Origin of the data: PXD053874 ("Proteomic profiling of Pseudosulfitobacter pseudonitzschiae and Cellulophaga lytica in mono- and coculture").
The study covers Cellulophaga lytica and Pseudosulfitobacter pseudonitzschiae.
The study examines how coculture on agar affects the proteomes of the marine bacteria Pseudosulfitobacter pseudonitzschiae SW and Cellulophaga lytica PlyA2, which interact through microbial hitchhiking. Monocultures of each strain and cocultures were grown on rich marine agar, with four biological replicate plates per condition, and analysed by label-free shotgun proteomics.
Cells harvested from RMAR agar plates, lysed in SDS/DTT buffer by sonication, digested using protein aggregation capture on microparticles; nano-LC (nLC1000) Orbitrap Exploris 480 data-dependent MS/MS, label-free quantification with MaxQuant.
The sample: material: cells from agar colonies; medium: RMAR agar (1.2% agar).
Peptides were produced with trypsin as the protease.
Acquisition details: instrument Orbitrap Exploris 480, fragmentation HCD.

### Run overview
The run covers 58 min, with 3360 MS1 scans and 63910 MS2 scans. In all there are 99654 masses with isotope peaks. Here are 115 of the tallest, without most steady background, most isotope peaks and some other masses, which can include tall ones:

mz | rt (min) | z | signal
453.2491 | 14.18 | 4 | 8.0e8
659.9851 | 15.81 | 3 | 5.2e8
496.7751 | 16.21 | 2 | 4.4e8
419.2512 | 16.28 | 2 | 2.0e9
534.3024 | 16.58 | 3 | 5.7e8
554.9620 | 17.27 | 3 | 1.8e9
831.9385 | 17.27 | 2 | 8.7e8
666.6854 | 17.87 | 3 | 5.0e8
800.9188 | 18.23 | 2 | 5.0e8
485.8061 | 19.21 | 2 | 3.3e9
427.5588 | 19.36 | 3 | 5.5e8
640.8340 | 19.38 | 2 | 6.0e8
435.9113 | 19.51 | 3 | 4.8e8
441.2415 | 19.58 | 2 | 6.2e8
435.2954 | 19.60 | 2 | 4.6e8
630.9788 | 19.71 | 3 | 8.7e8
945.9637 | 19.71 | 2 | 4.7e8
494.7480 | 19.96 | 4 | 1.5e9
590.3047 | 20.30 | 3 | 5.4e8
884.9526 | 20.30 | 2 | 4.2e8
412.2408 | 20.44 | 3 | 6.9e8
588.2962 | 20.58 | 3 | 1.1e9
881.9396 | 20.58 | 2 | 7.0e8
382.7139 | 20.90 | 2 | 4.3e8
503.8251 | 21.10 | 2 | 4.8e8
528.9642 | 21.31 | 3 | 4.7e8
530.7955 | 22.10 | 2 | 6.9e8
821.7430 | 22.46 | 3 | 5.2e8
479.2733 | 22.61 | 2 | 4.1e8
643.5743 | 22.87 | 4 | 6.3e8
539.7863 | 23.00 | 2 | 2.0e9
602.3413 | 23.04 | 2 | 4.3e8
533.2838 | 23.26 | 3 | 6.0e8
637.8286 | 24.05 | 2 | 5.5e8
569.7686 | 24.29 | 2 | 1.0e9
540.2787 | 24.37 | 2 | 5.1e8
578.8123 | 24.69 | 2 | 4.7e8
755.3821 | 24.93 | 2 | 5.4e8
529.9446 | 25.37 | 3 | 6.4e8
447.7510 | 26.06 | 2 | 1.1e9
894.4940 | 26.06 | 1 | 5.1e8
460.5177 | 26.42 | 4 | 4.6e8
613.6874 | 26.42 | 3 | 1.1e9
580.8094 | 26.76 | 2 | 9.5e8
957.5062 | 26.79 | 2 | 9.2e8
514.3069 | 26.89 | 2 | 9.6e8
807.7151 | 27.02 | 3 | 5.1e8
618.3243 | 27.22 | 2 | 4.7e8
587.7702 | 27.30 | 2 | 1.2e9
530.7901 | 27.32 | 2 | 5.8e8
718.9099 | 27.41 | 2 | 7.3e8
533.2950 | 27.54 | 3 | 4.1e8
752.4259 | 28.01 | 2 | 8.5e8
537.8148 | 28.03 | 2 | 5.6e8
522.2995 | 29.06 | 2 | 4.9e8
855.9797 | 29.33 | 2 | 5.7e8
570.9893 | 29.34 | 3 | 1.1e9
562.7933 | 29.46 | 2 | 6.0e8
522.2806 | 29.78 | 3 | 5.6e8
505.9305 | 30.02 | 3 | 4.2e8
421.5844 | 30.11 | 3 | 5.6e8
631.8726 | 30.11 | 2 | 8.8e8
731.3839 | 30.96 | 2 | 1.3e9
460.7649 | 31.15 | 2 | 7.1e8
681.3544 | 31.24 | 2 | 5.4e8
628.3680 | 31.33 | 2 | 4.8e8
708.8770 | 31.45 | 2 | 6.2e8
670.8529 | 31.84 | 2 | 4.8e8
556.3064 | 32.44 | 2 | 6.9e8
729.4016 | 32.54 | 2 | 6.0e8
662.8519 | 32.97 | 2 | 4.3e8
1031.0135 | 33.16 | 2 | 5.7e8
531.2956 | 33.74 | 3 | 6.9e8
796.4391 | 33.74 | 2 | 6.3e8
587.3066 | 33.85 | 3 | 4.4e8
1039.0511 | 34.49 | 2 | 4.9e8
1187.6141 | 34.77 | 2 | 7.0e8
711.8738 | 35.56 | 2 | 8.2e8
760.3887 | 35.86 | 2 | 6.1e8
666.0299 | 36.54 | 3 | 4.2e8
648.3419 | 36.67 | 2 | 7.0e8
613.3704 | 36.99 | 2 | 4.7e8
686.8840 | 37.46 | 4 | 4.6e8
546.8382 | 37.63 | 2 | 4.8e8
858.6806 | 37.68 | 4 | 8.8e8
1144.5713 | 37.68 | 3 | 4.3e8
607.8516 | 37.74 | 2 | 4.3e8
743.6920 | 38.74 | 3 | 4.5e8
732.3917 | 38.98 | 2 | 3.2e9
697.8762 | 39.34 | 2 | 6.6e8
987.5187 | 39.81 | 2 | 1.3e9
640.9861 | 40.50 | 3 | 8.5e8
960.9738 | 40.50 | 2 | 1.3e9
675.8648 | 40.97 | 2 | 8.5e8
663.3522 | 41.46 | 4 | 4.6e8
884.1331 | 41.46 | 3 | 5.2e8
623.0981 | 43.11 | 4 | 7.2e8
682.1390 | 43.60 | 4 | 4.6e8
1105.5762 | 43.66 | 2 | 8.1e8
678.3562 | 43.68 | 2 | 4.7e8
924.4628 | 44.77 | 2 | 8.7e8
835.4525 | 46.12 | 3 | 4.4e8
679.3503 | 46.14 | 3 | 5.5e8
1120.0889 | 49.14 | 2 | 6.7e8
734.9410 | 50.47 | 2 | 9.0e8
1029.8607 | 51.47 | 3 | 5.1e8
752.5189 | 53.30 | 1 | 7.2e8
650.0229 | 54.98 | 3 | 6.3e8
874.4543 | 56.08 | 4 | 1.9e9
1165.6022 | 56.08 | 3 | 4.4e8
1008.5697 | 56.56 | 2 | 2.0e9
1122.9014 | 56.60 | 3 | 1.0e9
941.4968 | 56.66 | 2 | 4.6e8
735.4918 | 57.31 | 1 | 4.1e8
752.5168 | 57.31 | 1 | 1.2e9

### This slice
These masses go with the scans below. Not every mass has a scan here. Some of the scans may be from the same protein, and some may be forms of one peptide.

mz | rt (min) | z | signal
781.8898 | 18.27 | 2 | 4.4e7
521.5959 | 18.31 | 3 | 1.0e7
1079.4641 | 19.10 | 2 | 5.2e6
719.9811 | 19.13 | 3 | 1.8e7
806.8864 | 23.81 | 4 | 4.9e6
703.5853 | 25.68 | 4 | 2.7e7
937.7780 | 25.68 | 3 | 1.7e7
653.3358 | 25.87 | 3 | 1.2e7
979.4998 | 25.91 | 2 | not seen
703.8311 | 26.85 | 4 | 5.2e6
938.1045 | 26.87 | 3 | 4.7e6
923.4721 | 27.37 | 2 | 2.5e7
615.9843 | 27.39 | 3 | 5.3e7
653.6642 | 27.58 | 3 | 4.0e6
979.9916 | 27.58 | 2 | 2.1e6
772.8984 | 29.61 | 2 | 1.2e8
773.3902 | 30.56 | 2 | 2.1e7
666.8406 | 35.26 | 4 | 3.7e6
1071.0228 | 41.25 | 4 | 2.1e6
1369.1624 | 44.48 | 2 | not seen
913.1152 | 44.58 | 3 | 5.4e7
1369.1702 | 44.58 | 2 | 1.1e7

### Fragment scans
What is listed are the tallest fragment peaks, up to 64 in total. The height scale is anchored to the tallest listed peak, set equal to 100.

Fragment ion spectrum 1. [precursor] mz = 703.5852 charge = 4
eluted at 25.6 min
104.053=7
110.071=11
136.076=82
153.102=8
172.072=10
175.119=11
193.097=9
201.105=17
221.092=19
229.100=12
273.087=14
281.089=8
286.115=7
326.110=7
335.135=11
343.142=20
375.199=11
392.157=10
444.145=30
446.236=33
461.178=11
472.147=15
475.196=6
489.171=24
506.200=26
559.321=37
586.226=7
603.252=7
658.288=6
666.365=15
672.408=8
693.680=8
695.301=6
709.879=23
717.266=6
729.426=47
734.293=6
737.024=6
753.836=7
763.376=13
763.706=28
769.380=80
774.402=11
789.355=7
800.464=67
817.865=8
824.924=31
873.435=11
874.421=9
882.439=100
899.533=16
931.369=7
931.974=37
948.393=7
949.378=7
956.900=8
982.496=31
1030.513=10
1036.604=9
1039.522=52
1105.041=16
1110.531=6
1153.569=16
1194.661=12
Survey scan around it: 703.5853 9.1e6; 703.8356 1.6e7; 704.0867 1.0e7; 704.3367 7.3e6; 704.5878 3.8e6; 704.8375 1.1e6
Top hit: YGNGNPMNTVDTESHGTHVAGIIAAER - 0.99
Marked peaks:
y17++	882.439
imm Y	136.076
y22+++	769.380
y8	800.464
y20++	1039.522
y7	729.426
y18++	931.974
y5	559.321
y4	446.236
y19++	982.496
y16++	824.924
b5	506.200
b5-NH3	489.171
y14++	709.879
int NPM	343.142
b2	221.092
int PM-CO	201.105
y9	899.533
y22++	1153.569
y21++	1105.041
y13++	666.365
int PM	229.100
y12	1194.661
y1	175.119
y15++	774.402
y3	375.199
b3	335.135
imm H	110.071
y17-H2O++	873.435
int GN	172.072
y20-H2O++	1030.513
b4	392.157
a2	193.097
b18++	956.900
y6	672.408
int NGN	286.115
b9	949.378
b6-NH3	586.226
b9-H2O	931.369
b18-NH3++	948.393
b6	603.252
imm M	104.053
b7	734.293
int PMNTVD	658.288
y21+++	737.024
b7-NH3	717.266

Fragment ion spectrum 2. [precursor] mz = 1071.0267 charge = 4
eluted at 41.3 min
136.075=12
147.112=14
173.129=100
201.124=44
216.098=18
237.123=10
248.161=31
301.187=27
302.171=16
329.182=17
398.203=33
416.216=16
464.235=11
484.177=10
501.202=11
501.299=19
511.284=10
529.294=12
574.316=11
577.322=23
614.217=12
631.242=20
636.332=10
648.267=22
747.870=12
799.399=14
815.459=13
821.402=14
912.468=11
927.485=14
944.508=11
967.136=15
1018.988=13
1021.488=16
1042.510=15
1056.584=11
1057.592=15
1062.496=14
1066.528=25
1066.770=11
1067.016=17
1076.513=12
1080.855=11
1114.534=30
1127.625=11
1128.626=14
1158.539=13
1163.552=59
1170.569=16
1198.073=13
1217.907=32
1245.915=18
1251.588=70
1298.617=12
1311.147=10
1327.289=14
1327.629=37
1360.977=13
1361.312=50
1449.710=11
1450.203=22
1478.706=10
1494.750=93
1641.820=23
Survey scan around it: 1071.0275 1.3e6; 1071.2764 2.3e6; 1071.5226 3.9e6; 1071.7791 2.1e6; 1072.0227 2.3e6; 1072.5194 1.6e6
Top hit: SITGGITYFTDQVNYNLNKDFNGRKPVGDNPYDITDTK - 0.90
Marked peaks:
a2	173.129
y32+++	1251.588
y30+++	1163.552
y36+++ isotope	1361.312
b2	201.124
y35+++ isotope	1327.629
b5-H2O	398.203
y31+++	1217.907
y2	248.161
y29+++	1114.534
precursor-H2O++++	1066.528
y5	577.322
y25++ isotope	1450.203
a6	501.299
int TGG	216.098
precursor-NH3++++ isotope	1067.016
int ITGG	329.182
b5	416.216
b3	302.171
y27+++	1042.510
y1	147.112
y35+++	1327.289
y36+++	1360.977
y18++	1018.988
y19++	1076.513
imm Y	136.075
b6	529.294
y25++	1449.710
precursor-NH3++++	1066.770
y4	464.235
y28+++	1080.855
b6-H2O	511.284
y23++	1311.147
Probable second peptide in the scan: SNNGQFPVQEELYDNFIK [z=2] - b5 501.202, y5 636.332, b6 648.267, y6 799.399, y9 1170.569, y10 1298.617, y12 1494.750, y13 1641.820

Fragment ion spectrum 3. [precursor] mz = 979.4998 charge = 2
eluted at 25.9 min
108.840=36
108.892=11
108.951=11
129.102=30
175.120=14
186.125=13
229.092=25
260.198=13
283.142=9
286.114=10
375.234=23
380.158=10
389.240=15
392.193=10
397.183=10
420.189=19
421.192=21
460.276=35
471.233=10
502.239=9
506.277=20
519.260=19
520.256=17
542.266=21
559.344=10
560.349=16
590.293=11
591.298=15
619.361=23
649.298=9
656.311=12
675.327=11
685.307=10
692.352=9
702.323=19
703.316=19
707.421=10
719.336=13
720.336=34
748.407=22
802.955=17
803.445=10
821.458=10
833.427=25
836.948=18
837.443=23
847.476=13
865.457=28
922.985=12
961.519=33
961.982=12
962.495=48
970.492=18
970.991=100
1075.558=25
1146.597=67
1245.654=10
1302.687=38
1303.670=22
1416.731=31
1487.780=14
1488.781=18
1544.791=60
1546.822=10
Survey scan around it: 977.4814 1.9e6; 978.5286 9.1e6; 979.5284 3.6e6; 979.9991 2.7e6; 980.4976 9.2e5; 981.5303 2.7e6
Top hit: NNGKGANGVANNVELMSIR - 0.99
Marked peaks:
precursor-NH3++	970.991
y10	1146.597
y15	1544.791
y12	1302.687
y8	961.519
y13	1416.731
y17++	865.457
b2	229.092
y9	1075.558
y3	375.234
y16++ isotope	837.443
y5	619.361
y6	748.407
b6	542.266
y4	506.277
y16++	836.948
precursor-H2O++	970.492
y14 isotope	1488.781
y1	175.120
y14	1487.780
y7	847.476
int GK	186.125
b7	656.311
b3	286.114
b4-NH3	397.183
b5	471.233
y11	1245.654

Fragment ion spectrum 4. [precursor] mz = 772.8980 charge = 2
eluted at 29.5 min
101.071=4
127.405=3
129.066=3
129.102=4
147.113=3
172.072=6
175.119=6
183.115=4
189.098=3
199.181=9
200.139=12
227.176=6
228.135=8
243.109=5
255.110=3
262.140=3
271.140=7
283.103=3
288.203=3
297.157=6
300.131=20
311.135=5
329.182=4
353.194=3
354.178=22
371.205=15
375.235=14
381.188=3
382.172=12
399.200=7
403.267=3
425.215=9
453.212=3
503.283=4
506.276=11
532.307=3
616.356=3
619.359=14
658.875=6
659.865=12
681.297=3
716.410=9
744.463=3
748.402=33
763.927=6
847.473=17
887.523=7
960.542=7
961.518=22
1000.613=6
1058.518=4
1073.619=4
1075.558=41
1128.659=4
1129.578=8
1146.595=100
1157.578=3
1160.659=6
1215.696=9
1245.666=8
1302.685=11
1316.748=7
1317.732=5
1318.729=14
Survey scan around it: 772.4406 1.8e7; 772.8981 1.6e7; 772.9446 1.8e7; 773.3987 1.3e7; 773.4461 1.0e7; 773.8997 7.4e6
Against scan 3, this peptide measures about 413.20 Da lighter. Recurring here: scan 3's y5, y6, y7, y8, y9, y10, y11 and y12. Shifted by that mass: that scan's b6 to 129.066 (b2 here), b7 to 243.109 (b3 here).
Top hit: GANGVANNVELMSIR - 0.99
Marked peaks:
y10	1146.595
y9	1075.558
y6	748.402
y8	961.518
b4	300.131
y7	847.473
a5	371.205
y3	375.235
y5	619.359
b5-NH3	382.172
y4	506.276
y12	1302.685
y10-NH3	1129.578
y11	1245.666
int NGV	271.140
b5	399.200
int NG	172.072
y1	175.119
b3	243.109
a2	101.071
b8-NH3	681.297
b6-NH3	453.212
b4-NH3	283.103
b2	129.066
b5-H2O	381.188
y2	288.203
Probable second peptide in the scan: NLTSQLIEIEKQK [z=2] - y1 147.113, b2 228.135, b3 329.182, y3 403.267, y4 532.307, y7 887.523, y9 1128.659, y10 1215.696, y11 1316.748

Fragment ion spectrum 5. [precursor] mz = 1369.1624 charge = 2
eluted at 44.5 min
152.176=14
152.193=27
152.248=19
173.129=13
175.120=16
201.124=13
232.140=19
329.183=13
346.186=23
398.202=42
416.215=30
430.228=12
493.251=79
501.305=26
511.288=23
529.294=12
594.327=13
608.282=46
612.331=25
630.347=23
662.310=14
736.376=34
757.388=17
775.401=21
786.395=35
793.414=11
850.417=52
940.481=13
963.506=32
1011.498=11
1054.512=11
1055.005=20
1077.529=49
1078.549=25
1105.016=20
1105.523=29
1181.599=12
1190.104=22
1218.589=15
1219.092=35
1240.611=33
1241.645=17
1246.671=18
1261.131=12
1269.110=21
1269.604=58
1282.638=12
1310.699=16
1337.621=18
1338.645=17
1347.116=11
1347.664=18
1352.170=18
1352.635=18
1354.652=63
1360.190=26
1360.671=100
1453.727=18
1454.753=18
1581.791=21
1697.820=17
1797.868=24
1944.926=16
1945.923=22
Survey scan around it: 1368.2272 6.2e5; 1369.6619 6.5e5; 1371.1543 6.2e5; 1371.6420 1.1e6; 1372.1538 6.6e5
Relative to scan 2, this peptide measures about 1543.77 Da lighter. The peaks in common include that scan's b2, b5 and b6.
Top hit: SITGGITYFTDQVNYNLNKDFNGR - 0.99
Marked peaks:
precursor-NH3++	1360.671
y4	493.251
y11	1354.652
y22++ isotope	1269.604
y7	850.417
y9	1077.529
y5	608.282
b5-H2O	398.202
y21++ isotope	1219.092
y6	736.376
y10	1240.611
y8	963.506
b5	416.215
y18++ isotope	1105.523
a6	501.305
b7-H2O	612.331
y15	1797.868
y3	346.186
b7	630.347
b6-H2O	511.288
y16 isotope	1945.923
b8-H2O	775.401
y13	1581.791
y22++	1269.110
y17++ isotope	1055.005
y18++	1105.016
y2	232.140
y12	1453.727
y11-NH3	1337.621
y1	175.120
y16	1944.926
y21++	1218.589
b9	940.481
b2	201.124
a2	173.129
int ITGG	329.183
b6	529.294
b8	793.414
y17++	1054.512

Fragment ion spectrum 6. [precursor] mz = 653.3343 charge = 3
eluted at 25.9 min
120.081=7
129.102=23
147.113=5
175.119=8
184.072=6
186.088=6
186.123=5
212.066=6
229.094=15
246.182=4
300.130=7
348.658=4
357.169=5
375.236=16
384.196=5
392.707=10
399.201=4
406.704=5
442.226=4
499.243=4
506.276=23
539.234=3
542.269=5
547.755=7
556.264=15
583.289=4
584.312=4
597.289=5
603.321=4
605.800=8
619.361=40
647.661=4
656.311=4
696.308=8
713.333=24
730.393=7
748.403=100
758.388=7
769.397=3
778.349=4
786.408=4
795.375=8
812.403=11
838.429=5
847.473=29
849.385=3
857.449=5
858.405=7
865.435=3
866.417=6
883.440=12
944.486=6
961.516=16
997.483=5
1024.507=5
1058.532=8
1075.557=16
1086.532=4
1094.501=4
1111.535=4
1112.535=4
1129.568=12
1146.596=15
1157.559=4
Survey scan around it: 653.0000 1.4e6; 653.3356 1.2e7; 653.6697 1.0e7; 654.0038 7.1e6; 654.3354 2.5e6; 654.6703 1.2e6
Same neutral mass as scan 3, in a different charge state and at about the same time. Recurring here: scan 3's y3, y4, y5, y6, y7, y8, y9 and y10.
Top hit: NNGKGANGVANNVELMSIR - 0.99
Marked peaks:
y6	748.403
y5	619.361
y7	847.473
b8	713.333
y4	506.276
y8	961.516
y9	1075.557
y3	375.236
y10	1146.596
b2	229.094
b12++	556.264
b10	883.440
y10-NH3	1129.568
b9	812.403
y9-NH3	1058.532
y1	175.119
b9-NH3	795.375
b13++	605.800
b8-NH3	696.308
b12-NH3++	547.755
y6-H2O	730.393
int ANN	300.130
b10-NH3	866.417
y8-NH3	944.486
b2-NH3	212.066
int AN	186.088
b6	542.269
b8++	357.169
b13-NH3++	597.289
b9++	406.704
int GK	186.123
b11	997.483
b10++	442.226
b12 isotope	1112.535
b12	1111.535
b8-NH3++	348.658
b11++	499.243
b12-NH3	1094.501
precursor-NH3+++	647.661
b7	656.311
int VANN	399.201
b10-H2O	865.435

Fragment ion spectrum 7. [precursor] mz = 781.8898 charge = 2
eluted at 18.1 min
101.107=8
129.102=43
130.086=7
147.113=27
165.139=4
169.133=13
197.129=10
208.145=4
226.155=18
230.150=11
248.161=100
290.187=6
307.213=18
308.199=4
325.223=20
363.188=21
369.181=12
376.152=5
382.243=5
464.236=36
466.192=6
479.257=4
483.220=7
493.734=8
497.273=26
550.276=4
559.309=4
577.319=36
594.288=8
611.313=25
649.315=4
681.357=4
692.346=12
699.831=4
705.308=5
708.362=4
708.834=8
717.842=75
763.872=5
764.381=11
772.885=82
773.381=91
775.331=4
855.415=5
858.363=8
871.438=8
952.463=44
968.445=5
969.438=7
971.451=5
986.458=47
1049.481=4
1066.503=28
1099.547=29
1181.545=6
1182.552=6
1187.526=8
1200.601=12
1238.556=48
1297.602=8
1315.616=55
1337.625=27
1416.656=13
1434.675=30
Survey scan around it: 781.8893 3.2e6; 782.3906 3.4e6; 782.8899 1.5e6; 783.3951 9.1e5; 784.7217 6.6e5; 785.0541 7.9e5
Compared with scan 2, the neutral mass is about 2718.31 Da lighter. Shared peaks include scan 2's y1, y2, y4 and y5.
Top hit: KPVGDNPYDITDTK - 0.99
Marked peaks:
y2	248.161
precursor-NH3++	773.381
precursor-H2O++	772.885
y13++	717.842
b12	1315.616
y11	1238.556
b9	986.458
y8	952.463
y1-H2O	129.102
y4	464.236
y5	577.319
y13	1434.675
b10	1099.547
y9	1066.503
y12	1337.625
y1	147.113
b5	497.273
b6	611.313
y3	363.188
b3	325.223
b2	226.155
b3-H2O	307.213
b13	1416.656
int PV-CO	169.133
y6	692.346
b11	1200.601
y2-H2O	230.150
int PV	197.129
b9++	493.734
b13++	708.834
b8	871.438
a1	101.107
b12-H2O	1297.602
b6-NH3	594.288
y1-NH3	130.086
int PVGDN	483.220
b9-NH3	969.438
y10 isotope	1182.552
y10	1181.545
int PYD	376.152
b9-H2O	968.445
y7	855.415
int PYDITD	705.308
b4	382.243
b12-H2O++	649.315
b7	708.362
b10++	550.276
y5-H2O	559.309
b5-H2O	479.257
b13-H2O++	699.831
y9-NH3	1049.481
b3-NH3	308.199
b2-H2O	208.145

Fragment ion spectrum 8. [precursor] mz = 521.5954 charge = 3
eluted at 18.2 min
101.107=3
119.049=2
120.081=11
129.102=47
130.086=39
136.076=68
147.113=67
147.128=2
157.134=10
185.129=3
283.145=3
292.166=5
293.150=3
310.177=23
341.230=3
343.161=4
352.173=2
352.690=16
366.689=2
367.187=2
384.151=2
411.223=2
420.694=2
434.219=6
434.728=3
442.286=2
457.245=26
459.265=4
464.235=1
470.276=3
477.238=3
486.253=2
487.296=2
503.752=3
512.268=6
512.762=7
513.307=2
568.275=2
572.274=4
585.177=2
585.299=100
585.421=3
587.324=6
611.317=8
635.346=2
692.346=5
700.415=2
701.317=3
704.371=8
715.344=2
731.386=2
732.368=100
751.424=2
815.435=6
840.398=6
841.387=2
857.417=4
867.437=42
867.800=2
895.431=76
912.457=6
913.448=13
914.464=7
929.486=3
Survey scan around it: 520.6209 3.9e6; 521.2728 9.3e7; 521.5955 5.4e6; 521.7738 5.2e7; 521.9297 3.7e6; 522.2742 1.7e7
Same neutral mass as scan 7, in a different charge state and at about the same time. Recurring here: that scan's b6, y1, y4 and y6.
Top hit: KPVGDNPYDITDTK - 0.90
Marked peaks:
imm Y	136.076
y1	147.113
y1-H2O	129.102
y1-NH3	130.086
b6	611.317
y6	692.346
a1	101.107
int GDNP	384.151
y4	464.235
Probable second peptide in the scan: ALREDFYK [z=2] - b2 185.129, y2 310.177, b3 341.230, y3 457.245, y4 572.274, b5 585.299, y5 701.317, b6 732.368, y6 857.417, b7 895.431

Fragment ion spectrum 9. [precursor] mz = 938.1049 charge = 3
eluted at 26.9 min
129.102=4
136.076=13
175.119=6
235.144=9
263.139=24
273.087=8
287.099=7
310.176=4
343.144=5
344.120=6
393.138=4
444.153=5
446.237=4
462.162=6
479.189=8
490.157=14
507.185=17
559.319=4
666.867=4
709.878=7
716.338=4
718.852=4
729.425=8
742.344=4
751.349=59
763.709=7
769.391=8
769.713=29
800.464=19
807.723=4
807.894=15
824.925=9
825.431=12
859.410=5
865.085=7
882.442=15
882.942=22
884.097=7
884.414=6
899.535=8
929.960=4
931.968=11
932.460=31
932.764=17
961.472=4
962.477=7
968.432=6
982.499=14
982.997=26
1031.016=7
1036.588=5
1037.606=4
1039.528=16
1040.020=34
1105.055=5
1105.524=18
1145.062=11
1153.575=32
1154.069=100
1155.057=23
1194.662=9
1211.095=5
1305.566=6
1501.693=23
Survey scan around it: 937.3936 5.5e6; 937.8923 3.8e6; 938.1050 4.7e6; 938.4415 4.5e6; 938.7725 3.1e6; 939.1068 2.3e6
Against scan 1, the neutral mass is about 0.98 Da heavier. Recurring here: scan 1's y14++, y16++, y17++, y18++, y19++, y20++, y21++ and y22++. Moved by the same mass: that scan's b4 to 393.138, b5 to 507.185.
Top hit: YGN(deam)GNPMNTVDTESHGTHVAGIIAAER - 0.85 or YGNGN(deam)PMNTVDTESHGTHVAGIIAAER - 0.10
Marked peaks under the best match:
y22++	1153.575
y19++ isotope	982.997
y17++ isotope	882.942
y8	800.464
b5	507.185
y20++	1039.528
y17++	882.442
y19++	982.499
b5-NH3	490.157
imm Y	136.076
y16++ isotope	825.431
y18++	931.968
y22-NH3++	1145.062
y16++	824.925
y12	1194.662
a5	479.189
y7	729.425
y9	899.535
y14++	709.878
y20-NH3++	1031.016
int N(deam)GN	287.099
int GN(deam)GN	344.120
y1	175.119
y21++	1105.055
y10	1036.588
int NPM	343.144
y5	559.319
y4	446.237
b4	393.138

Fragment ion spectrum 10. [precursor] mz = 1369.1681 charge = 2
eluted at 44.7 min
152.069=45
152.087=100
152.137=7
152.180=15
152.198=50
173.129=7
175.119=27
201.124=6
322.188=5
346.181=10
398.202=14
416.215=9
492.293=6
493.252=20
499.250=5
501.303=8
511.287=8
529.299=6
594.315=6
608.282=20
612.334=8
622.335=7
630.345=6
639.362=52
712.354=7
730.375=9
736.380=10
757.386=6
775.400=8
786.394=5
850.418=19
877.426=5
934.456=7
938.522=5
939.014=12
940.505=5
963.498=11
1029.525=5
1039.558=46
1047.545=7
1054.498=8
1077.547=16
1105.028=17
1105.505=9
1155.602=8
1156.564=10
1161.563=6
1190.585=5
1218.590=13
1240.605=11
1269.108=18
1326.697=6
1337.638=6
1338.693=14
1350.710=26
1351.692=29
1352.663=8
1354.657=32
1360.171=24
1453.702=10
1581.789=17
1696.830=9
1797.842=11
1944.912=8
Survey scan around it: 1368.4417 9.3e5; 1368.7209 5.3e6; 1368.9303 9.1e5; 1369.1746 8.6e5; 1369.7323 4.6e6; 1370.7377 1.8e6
The same precursor as scan 5 and at about the same time. Shared peaks include that scan's y12, y13, y15, y16, y17++, y18++, y21++ and y22++.
Top hit: SITGGITYFTDQVNYNLNKDFNGR - 0.99
Marked peaks:
y11	1354.657
y1	175.119
precursor-H2O++	1360.171
y5	608.282
y4	493.252
y7	850.418
y22++	1269.108
y18++	1105.028
y13	1581.789
y9	1077.547
b5-H2O	398.202
y21++	1218.590
y10	1240.605
y15	1797.842
y8	963.498
b11	1156.564
y6	736.380
y3	346.181
y12	1453.702
y14	1696.830
b5	416.215
b6-H2O	511.287
y16	1944.912
b7-H2O	612.334
b8-H2O	775.400
a6	501.303
y17++	1054.498
a2	173.129
y11-NH3	1337.638
b7	630.345
b2	201.124
y19++	1161.563
b6	529.299

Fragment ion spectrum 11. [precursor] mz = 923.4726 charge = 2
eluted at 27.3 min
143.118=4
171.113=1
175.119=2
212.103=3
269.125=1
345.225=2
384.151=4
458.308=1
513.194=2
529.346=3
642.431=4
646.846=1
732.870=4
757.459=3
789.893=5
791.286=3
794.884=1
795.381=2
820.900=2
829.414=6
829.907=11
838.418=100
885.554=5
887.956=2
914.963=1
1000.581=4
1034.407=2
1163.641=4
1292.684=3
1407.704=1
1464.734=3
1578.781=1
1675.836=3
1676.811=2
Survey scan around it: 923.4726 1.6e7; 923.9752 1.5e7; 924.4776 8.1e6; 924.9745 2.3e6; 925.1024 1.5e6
Top hit: AVPNGDEYDKDIALGIR - 0.99
Marked peaks:
y15++	838.418
y15-NH3++	829.907
y15-H2O++	829.414
y14++	789.893
y8	885.554
y6	642.431
y10	1163.641
y13++	732.870
y9	1000.581
a2	143.118
int PNGD	384.151
y7	757.459
y11	1292.684
y15	1675.836
y5	529.346
y13	1464.734
int PN	212.103
y16++	887.956
y3	345.225
int PNGDE	513.194
y1	175.119
y14	1578.781
b2	171.113
precursor-NH3++	914.963
y12	1407.704
y4	458.308
y11++	646.846
int PNG	269.125

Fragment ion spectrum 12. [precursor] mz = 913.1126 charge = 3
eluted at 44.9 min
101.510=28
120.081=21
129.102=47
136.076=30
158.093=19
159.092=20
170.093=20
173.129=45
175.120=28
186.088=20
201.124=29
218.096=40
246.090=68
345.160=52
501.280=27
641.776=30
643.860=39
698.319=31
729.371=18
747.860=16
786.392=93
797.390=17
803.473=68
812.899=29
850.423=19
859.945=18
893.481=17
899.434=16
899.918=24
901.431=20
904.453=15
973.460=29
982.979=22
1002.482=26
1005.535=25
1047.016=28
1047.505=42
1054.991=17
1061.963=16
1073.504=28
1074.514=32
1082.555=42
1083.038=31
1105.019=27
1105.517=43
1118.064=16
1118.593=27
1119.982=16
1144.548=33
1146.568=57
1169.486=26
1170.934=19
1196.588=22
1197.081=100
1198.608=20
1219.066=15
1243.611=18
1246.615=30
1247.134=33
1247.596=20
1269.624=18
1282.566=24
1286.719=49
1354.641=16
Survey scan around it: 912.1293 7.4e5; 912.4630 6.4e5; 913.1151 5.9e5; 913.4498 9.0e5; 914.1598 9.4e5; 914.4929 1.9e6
Same neutral mass as scan 10, at another charge and at about the same time. Recurring here: that scan's b2, y1, y7, y11 and y18++.
Top hit: SITGGITYFTDQVNYNLNKDFNGR - 0.90
Marked peaks:
a2	173.129
y18++ isotope	1105.517
imm Y	136.076
b2	201.124
y1	175.120
y18++	1105.019
b21++	1196.588
imm F	120.081
y7	850.423
y1-NH3	158.093
y11	1354.641
y15++	899.434

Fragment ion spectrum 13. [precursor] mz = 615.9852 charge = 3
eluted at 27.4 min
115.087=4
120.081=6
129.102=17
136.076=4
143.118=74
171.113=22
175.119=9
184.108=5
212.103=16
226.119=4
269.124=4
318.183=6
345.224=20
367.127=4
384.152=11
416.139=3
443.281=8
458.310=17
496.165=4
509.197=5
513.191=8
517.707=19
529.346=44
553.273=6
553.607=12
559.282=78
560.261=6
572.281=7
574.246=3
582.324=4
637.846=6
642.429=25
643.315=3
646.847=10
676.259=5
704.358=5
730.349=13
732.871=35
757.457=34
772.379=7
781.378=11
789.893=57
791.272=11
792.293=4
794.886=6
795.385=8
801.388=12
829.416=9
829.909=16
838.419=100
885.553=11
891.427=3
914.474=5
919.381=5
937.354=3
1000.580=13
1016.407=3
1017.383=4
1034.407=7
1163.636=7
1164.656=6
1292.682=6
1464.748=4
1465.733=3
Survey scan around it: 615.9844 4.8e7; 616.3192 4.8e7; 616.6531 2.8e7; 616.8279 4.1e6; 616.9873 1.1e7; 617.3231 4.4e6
Same neutral mass as scan 11, at another charge and at about the same time. Shared peaks include that scan's y9, y10, y11, y11++, y13, y13++, y14++ and y15++.
Top hit: AVPNGDEYDKDIALGIR - 0.99
Marked peaks:
y15++	838.419
y15+++	559.282
a2	143.118
y14++	789.893
y5	529.346
y13++	732.871
y7	757.457
y6	642.429
b2	171.113
y3	345.224
y4	458.310
int PN	212.103
y15-NH3++	829.909
y9	1000.580
y14-NH3++	781.378
y8	885.553
int PNGD	384.152
y11++	646.847
y15-H2O++	829.416
y1	175.119
int PNGDE	513.191
y8++	443.281
y10	1163.636
y11	1292.682
y11-H2O++	637.846
y12++	704.358
int PN-CO	184.108
int PNGDEY	676.259
y13	1464.748
y10++	582.324
int PNG	269.124
imm Y	136.076
int NGDE	416.139
Probable second peptide in the scan: GIFLASAPEGNR [z=2] - b3 318.183, y5 572.281, y6 643.315, y7 730.349, y8 801.388, y9 914.474

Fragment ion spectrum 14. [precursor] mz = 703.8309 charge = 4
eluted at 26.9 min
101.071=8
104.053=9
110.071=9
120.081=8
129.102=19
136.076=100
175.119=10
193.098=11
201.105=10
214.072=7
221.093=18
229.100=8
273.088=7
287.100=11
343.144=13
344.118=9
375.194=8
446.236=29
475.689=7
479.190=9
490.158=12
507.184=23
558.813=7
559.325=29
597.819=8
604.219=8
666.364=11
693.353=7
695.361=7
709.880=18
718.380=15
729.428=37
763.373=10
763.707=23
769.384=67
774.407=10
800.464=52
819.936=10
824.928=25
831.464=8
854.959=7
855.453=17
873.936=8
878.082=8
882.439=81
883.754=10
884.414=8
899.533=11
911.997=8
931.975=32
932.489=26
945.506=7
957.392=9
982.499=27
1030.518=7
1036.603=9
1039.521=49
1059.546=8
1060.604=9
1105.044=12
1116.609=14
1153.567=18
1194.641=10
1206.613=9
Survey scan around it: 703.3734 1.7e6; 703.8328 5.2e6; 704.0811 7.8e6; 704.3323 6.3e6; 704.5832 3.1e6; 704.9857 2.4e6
The same neutral mass as scan 9, in a different charge state and at about the same time. The peaks in common include that scan's y14++, y16++, y17++, y18++, y19++, y20++, y21++ and y22++.
Top hit: YGN(deam)GNPMNTVDTESHGTHVAGIIAAER - 0.90 or YGNGN(deam)PMNTVDTESHGTHVAGIIAAER - 0.10
Marked peaks under the best match:
imm Y	136.076
y17++	882.439
y22+++	769.384
y8	800.464
y20++	1039.521
y7	729.428
y18++	931.975
y4	446.236
y5	559.325
y19++	982.499
y16++	824.928
b5	507.184
y14++	709.880
b2	221.093
y22++	1153.567
int NPM	343.144
y21++	1105.044
b5-NH3	490.158
y9	899.533
a2	193.098
y13++	666.364
int N(deam)GN	287.100
y15++	774.407
int PM-CO	201.105
y26+++	883.754
y1	175.119
int GN(deam)GN	344.118
imm M	104.053
a5	479.190
imm H	110.071
b18++	957.392
int PM	229.100
y20-H2O++	1030.518
y20+++	693.353

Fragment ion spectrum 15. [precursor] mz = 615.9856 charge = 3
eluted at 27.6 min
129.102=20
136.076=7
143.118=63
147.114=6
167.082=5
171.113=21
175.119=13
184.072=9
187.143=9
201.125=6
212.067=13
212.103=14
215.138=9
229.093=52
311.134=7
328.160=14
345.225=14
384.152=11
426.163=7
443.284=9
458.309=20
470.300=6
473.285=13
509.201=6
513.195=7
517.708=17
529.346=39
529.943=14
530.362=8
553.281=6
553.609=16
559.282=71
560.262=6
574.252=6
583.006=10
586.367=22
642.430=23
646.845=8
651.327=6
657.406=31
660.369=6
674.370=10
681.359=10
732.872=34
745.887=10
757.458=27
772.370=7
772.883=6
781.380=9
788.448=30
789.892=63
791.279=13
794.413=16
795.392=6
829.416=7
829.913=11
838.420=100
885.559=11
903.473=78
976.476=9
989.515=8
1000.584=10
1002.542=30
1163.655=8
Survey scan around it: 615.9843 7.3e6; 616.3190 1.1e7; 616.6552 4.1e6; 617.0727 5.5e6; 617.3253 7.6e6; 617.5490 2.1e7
The same precursor as scan 13 and at about the same time. The peaks in common include that scan's y8++, y9, y10, y11++, y13++, y14++, y15++ and y15+++.
Top hit: AVPNGDEYDKDIALGIR - 0.99
Marked peaks:
y15++	838.420
y15+++	559.282
y14++	789.892
a2	143.118
y5	529.346
y13++	732.872
y7	757.458
y6	642.430
b2	171.113
y4	458.309
y3	345.225
int PN	212.103
y1	175.119
int PNGD	384.152
y8	885.559
y15-NH3++	829.913
y9	1000.584
y14-NH3++	781.380
y8++	443.284
y11++	646.845
y10	1163.655
int PNGDE	513.195
y15-H2O++	829.416
imm Y	136.076
Probable second peptide in the scan: NNVDMALNIAR [z=2] - b2 229.093, b3 328.160, y4 473.285, y5 586.367, y6 657.406, y7 788.448, y8 903.473, y9 1002.542

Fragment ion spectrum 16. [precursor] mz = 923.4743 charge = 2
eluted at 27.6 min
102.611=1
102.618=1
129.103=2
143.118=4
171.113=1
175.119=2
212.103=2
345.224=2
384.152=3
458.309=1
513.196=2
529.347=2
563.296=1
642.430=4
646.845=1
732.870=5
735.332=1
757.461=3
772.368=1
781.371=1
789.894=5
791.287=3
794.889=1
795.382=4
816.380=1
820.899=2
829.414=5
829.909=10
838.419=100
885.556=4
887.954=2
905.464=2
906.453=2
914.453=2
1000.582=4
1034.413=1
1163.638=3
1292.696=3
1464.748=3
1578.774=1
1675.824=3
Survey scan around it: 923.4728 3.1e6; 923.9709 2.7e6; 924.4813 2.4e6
Same neutral mass as scan 13, at another charge and at about the same time. Recurring here: that scan's y9, y10, y11, y11++, y13, y13++, y14++ and y15++.
Top hit: AVPNGDEYDKDIALGIR - 0.99
Marked peaks:
y15++	838.419
y15-NH3++	829.909
y14++	789.894
y15-H2O++	829.414
y13++	732.870
y8	885.556
y6	642.430
a2	143.118
y9	1000.582
int PNGD	384.152
y10	1163.638
y15	1675.824
y11	1292.696
y7	757.461
y13	1464.748
y3	345.224
y5	529.347
int PN	212.103
int PNGDE	513.196
y16++	887.954
y1	175.119
y14-NH3++	781.371
b2	171.113
y14	1578.774
y11++	646.845
y4	458.309

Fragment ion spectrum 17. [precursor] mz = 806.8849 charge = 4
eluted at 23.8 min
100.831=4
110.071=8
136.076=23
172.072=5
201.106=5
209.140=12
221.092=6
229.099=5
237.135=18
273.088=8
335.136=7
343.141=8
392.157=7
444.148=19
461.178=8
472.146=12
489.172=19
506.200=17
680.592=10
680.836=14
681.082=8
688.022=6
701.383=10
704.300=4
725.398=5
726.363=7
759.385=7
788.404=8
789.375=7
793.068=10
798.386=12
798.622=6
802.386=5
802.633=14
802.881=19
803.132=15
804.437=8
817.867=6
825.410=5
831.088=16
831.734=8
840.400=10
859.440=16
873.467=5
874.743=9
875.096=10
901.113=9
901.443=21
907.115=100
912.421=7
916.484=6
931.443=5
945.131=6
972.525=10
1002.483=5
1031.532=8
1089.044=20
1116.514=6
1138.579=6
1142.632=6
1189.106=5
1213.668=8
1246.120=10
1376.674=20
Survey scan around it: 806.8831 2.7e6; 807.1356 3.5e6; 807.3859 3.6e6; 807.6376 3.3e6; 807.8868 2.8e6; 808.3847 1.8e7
Against scan 1, this peptide measures about 413.20 Da heavier. The peaks in common include scan 1's b2, b3, b4 and b5. Moved by the same mass: that scan's y3 to 788.404 (y7 here), y4 to 859.440 (y8 here), y5 to 972.525 (y9 here), y7 to 1142.632 (y11 here), y8 to 1213.668 (y12 here).
Top hit: YGNGNPMNTVDTESHGTHVAGIIAAERNNGK - 0.99
Marked peaks:
y26+++	907.115
imm Y	136.076
y21++	1089.044
b5-NH3	489.172
precursor-NH3++++ isotope	802.881
b5	506.200
y8	859.440
y24+++	831.088
precursor-NH3++++ 2nd isotope	803.132
precursor-NH3++++	802.633
y24++	1246.120
y9	972.525
y23+++	793.068
y16++	804.437
y12	1213.668
y7	788.404
y20++	1031.532
imm H	110.071
b4	392.157
y22+++	759.385
b23+++	789.375
y21+++	726.363
b3	335.136
y22++	1138.579
y20+++	688.022
b2	221.092
y11	1142.632
y27+++	945.131
y18++	916.484
precursor-H2O++++	802.386
int PM	229.099
y23++	1189.106
y14++	725.398
int GN	172.072
int PM-CO	201.106
Probable second peptide in the scan: HVFLNADDPIQESK [z=2] - b2 237.135, y6 701.383, b8 912.421, y8 931.443, y9 1002.483, y10 1116.514, y12 1376.674

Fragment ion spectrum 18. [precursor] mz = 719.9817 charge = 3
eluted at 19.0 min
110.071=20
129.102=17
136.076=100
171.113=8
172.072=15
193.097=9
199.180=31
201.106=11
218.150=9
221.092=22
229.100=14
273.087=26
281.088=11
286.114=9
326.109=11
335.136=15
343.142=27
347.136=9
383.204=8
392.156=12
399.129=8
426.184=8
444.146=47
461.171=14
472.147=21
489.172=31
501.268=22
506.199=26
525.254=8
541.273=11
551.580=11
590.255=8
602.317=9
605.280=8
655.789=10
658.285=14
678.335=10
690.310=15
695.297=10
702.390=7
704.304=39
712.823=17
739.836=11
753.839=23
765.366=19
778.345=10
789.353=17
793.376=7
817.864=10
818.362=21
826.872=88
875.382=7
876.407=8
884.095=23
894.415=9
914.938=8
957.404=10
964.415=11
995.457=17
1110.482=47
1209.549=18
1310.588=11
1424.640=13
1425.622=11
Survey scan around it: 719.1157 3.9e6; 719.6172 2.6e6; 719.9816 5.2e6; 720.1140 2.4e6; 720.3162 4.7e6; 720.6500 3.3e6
Relative to scan 1, the neutral mass is about 653.39 Da lighter. The peaks in common include scan 1's b2, b3, b4 and b5. Moved by the same mass, divided by the ion's charge: scan 1's y12 to 541.273 (y6 here), y18++ to 605.280 (y12++ here), y20++ to 712.823 (y14++ here), y21++ to 778.345 (y15++ here), y22++ to 826.872 (y16++ here).
Top hit: YGNGNPMNTVDTESHGTHVAG - 0.99
Marked peaks:
imm Y	136.076
y16++	826.872
y11	1110.482
y14-NH3++	704.304
b5-NH3	489.172
int NPM	343.142
b5	506.199
b2	221.092
y16-NH3++	818.362
imm H	110.071
y8	765.366
y12	1209.549
y14++	712.823
y10	995.457
b3	335.136
int GN	172.072
int PMNTVD	658.285
int PM	229.100
y14	1424.640
b4	392.156
y13	1310.588
int PM-CO	201.106
y6	541.273
y16-H2O++	817.864
y15++	778.345
y7	678.335
int MNT	347.136
y9	894.415
a2	193.097
int NGN	286.114
y4	383.204
int VA	171.113
y12++	605.280
y17-NH3++	875.382

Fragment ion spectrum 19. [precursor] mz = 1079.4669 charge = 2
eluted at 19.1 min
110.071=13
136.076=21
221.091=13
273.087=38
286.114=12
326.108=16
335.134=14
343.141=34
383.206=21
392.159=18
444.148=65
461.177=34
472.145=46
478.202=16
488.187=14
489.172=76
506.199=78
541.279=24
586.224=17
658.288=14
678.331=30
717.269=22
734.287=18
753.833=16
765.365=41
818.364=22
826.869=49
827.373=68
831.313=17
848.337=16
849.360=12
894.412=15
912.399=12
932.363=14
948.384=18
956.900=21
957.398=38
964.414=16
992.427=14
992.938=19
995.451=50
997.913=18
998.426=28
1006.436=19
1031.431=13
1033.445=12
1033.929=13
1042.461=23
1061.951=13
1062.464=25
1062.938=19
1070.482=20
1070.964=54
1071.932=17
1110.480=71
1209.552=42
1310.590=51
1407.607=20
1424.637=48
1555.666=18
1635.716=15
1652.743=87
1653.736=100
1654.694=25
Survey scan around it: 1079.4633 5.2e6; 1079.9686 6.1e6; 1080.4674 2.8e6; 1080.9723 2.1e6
The same neutral mass as scan 18, at another charge and at about the same time. Shared peaks include scan 18's y8, y9, y10, y11, y12, y13, y14 and y16++.
Top hit: YGNGNPMNTVDTESHGTHVAG - 0.99
Marked peaks:
y16 isotope	1653.736
y16	1652.743
b5	506.199
b5-NH3	489.172
y11	1110.480
y16++ isotope	827.373
precursor-NH3++	1070.964
y13	1310.590
y10	995.451
y16++	826.869
y14	1424.637
y12	1209.552
y8	765.365
b18++ isotope	957.398
int NPM	343.141
y7	678.331
y6	541.279
y16-NH3++	818.364
b7-NH3	717.269
imm Y	136.076
y4	383.206
b18++	956.900
y14-NH3	1407.607
b19++	1006.436
b19-NH3++	997.913
b7	734.287
b4	392.159
y15	1555.666
b18-NH3++	948.384
b8-NH3	831.313
b6-NH3	586.224
b8	848.337
a5	478.202
y9	894.412
y16-NH3	1635.716
int PMNTVD	658.288
b5-H2O	488.187
b3	335.134
b9-NH3	932.363
b2	221.091
b10-NH3	1031.431
imm H	110.071
int NGN	286.114
b20-NH3++	1033.445
y18++	912.399

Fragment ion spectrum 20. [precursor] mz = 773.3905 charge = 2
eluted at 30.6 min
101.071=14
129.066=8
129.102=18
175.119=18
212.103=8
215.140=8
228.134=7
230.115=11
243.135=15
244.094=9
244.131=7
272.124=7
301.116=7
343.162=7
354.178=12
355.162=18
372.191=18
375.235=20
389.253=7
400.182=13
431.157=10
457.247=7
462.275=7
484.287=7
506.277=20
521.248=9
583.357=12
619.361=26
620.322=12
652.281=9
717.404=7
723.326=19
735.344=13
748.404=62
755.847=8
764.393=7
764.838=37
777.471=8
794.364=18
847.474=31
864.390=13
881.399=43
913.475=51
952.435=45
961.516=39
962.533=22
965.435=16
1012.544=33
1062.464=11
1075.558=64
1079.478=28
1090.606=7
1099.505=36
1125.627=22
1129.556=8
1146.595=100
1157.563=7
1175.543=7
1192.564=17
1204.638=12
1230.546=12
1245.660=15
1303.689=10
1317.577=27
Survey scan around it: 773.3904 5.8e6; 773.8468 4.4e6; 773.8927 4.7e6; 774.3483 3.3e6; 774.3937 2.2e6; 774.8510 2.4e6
Against scan 4, the neutral mass is about 0.98 Da heavier. Recurring here: scan 4's y4, y5, y6, y7, y8, y9, y10 and y11. Shifted by that mass: that scan's b3 to 244.094, b4 to 301.116, b5 to 400.182.
Top hit: GAN(deam)GVANNVELMSIR - 0.98
Marked peaks:
y10	1146.595
y9	1075.558
y6	748.404
y8	961.516
y7	847.474
y5	619.361
y3	375.235
y4	506.277
a5	372.191
y1	175.119
y11	1245.660
a2	101.071
b5	400.182
b3	244.094
b2	129.066
int N(deam)GV	272.124
int NVE	343.162
int GVA	228.134
b4	301.116

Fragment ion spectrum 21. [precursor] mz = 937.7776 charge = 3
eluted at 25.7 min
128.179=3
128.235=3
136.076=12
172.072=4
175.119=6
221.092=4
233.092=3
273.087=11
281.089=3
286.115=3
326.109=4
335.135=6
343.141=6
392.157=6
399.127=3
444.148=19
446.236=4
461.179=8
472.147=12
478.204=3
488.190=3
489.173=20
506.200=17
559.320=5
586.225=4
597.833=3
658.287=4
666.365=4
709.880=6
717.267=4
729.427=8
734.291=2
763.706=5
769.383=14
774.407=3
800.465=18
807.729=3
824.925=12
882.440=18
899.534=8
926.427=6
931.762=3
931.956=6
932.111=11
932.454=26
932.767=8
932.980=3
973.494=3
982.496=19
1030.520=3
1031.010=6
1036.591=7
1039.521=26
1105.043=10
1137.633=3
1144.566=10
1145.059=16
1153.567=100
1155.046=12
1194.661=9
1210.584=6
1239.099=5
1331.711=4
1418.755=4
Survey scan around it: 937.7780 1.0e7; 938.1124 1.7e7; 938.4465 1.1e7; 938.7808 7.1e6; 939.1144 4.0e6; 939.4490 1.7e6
The same neutral mass as scan 1, in a different charge state and at about the same time. Shared peaks include scan 1's y14++, y15++, y16++, y17++, y19++, y20++, y21++ and y22++.
Top hit: YGNGNPMNTVDTESHGTHVAGIIAAER - 0.99
Marked peaks:
y22++	1153.567
y20++	1039.521
b5-NH3	489.173
y19++	982.496
y8	800.465
y17++	882.440
b5	506.200
y22-NH3++	1145.059
y16++	824.925
imm Y	136.076
y22-H2O++	1144.566
y21++	1105.043
y12	1194.661
y7	729.427
y9	899.534
y10	1036.591
y14++	709.880
int NPM	343.141
y20-NH3++	1031.010
y1	175.119
b4	392.157
b3	335.135
y23++	1210.584
y24++	1239.099
y5	559.320
y13++	666.365
y4	446.236
int PMNTVD	658.287
int GN	172.072
b7-NH3	717.267
b2	221.092
y14	1418.755
y13	1331.711
b6-NH3	586.225
b5-H2O	488.190
int NGN	286.115
y20-H2O++	1030.520
y11	1137.633
y12++	597.833
a5	478.204
y15++	774.407
y19-H2O++	973.494
b7	734.291

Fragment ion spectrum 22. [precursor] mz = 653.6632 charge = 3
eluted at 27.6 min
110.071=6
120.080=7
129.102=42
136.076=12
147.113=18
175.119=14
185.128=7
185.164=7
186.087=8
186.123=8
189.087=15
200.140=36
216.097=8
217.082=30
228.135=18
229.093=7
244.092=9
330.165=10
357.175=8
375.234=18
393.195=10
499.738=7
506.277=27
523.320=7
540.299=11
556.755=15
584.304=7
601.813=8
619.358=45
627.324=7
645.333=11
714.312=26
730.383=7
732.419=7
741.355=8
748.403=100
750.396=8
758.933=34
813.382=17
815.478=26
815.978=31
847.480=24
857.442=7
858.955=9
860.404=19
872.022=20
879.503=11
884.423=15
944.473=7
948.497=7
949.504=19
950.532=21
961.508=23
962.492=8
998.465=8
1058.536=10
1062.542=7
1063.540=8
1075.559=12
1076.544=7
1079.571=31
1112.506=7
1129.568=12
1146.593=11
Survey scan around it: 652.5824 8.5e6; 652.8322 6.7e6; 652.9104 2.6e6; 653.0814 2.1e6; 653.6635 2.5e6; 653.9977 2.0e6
Against scan 3, this peptide measures about 0.98 Da heavier. The peaks in common include scan 3's y3, y4, y5, y6, y7, y8, y9 and y10.
Top hit: NNGKGAN(deam)GVANNVELMSIR - 0.85 or NN(deam)GKGANGVANNVELMSIR - 0.10
Marked peaks under the best match:
y6	748.403
y5	619.358
y4	506.277
b8	714.312
y7	847.480
y8	961.508
int GVA	228.135
y3	375.234
b9	813.382
b12++	556.755
b10	884.423
y1	175.119
y10-NH3	1129.568
y9	1075.559
y10	1146.593
y9-NH3	1058.536
int GAN(deam)	244.092
int GK	186.123
b11	998.465
int AN	186.087
b11++	499.738
b2	229.093
y17-NH3++	857.442
y8-NH3	944.473
b12	1112.506
y6-H2O	730.383

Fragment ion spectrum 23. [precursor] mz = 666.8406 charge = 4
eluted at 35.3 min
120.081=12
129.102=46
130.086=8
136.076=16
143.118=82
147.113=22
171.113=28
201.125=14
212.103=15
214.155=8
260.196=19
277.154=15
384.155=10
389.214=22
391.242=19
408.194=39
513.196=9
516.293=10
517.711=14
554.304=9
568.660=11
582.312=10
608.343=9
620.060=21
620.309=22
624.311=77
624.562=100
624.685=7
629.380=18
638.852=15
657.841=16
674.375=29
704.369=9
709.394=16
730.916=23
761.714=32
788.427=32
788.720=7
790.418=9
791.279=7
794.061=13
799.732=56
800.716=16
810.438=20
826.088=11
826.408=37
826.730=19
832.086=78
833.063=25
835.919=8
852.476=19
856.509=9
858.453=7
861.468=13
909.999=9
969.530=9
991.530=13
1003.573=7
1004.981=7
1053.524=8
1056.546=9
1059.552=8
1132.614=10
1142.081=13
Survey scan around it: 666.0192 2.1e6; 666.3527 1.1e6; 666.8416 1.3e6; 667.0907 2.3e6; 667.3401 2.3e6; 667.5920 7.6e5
Relative to scan 15, the neutral mass is about 818.40 Da heavier. Recurring here: that scan's b2. Moved by the same mass, divided by the ion's charge: scan 15's y8++ to 852.476 (y16++ here), y13++ to 1142.081 (y21++ here), y15+++ to 832.086 (y23+++ here).
Top hit: AVPNGDEYDKDIALGIRYAVDNGAK - 0.99
Marked peaks:
y23++++ isotope	624.562
a2	143.118
y23+++	832.086
y23++++	624.311
y22+++	799.732
y1-H2O	129.102
y21+++	761.714
y15++	788.427
y13++	674.375
b2	171.113
y14++	730.916
y1	147.113
y4	389.214
y16++	852.476
imm Y	136.076
int PN	212.103
y12++	638.852
y2-NH3	201.125
y18++	991.530
y21++	1142.081
y16+++	568.660
y11++	582.312
int PNGD	384.155
int PNGDE	513.196
y17++	909.999
y19+++	704.369
y1-NH3	130.086
Probable second peptide in the scan: VKDETATLSNMTTSLFGGK [z=3] - y6 608.343, y7 709.394, y8 810.438, b8 858.453

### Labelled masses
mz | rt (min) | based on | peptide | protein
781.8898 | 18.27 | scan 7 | KPVGDNPYDITDTK | Peptidase S8 and S53 subtilisin kexin sedolisin (F0RH90)
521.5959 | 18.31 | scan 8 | KPVGDNPYDITDTK | Peptidase S8 and S53 subtilisin kexin sedolisin (F0RH90)
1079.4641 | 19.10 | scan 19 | YGNGNPMNTVDTESHGTHVAG | Peptidase S8 and S53 subtilisin kexin sedolisin (F0RH90)
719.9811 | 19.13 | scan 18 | YGNGNPMNTVDTESHGTHVAG | Peptidase S8 and S53 subtilisin kexin sedolisin (F0RH90)
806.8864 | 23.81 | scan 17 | YGNGNPMNTVDTESHGTHVAGIIAAERNNGK | Peptidase S8 and S53 subtilisin kexin sedolisin (F0RH90)
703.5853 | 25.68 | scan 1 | YGNGNPMNTVDTESHGTHVAGIIAAER | Peptidase S8 and S53 subtilisin kexin sedolisin (F0RH90)
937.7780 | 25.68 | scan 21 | YGNGNPMNTVDTESHGTHVAGIIAAER | Peptidase S8 and S53 subtilisin kexin sedolisin (F0RH90)
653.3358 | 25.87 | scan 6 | NNGKGANGVANNVELMSIR | Peptidase S8 and S53 subtilisin kexin sedolisin (F0RH90)
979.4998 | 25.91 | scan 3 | NNGKGANGVANNVELMSIR | Peptidase S8 and S53 subtilisin kexin sedolisin (F0RH90)
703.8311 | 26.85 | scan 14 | YGN(deam)GNPMNTVDTESHGTHVAGIIAAER (site uncertain) | Peptidase S8 and S53 subtilisin kexin sedolisin (F0RH90)
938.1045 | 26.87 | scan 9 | YGN(deam)GNPMNTVDTESHGTHVAGIIAAER (site uncertain) | Peptidase S8 and S53 subtilisin kexin sedolisin (F0RH90)
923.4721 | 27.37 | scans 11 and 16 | AVPNGDEYDKDIALGIR | Peptidase S8 and S53 subtilisin kexin sedolisin (F0RH90)
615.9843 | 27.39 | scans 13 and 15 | AVPNGDEYDKDIALGIR | Peptidase S8 and S53 subtilisin kexin sedolisin (F0RH90)
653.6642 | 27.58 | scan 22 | NNGKGAN(deam)GVANNVELMSIR (site uncertain) | Peptidase S8 and S53 subtilisin kexin sedolisin (F0RH90)
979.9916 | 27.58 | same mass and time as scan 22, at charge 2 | NNGKGAN(deam)GVANNVELMSIR (site uncertain) | Peptidase S8 and S53 subtilisin kexin sedolisin (F0RH90)
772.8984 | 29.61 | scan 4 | GANGVANNVELMSIR | Peptidase S8 and S53 subtilisin kexin sedolisin (F0RH90)
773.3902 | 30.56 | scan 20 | GAN(deam)GVANNVELMSIR | Peptidase S8 and S53 subtilisin kexin sedolisin (F0RH90)
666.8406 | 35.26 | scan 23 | AVPNGDEYDKDIALGIRYAVDNGAK | Peptidase S8 and S53 subtilisin kexin sedolisin (F0RH90)
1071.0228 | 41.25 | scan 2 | SITGGITYFTDQVNYNLNKDFNGRKPVGDNPYDITDTK | Peptidase S8 and S53 subtilisin kexin sedolisin (F0RH90)
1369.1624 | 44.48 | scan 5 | SITGGITYFTDQVNYNLNKDFNGR | Peptidase S8 and S53 subtilisin kexin sedolisin (F0RH90)
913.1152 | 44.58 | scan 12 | SITGGITYFTDQVNYNLNKDFNGR | Peptidase S8 and S53 subtilisin kexin sedolisin (F0RH90)
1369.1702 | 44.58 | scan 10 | SITGGITYFTDQVNYNLNKDFNGR | Peptidase S8 and S53 subtilisin kexin sedolisin (F0RH90)

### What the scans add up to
- Scans 1, 2, 3, 4, 5, 6, 7, 8, 9, 10, 11, 12, 13, 14, 15, 16, 17, 18, 19, 20, 21, 22 and 23: 10 peptides of Peptidase S8 and S53 subtilisin kexin sedolisin (Celly_1303, F0RH90). These scans cover residues 240-348 of its 546 residues.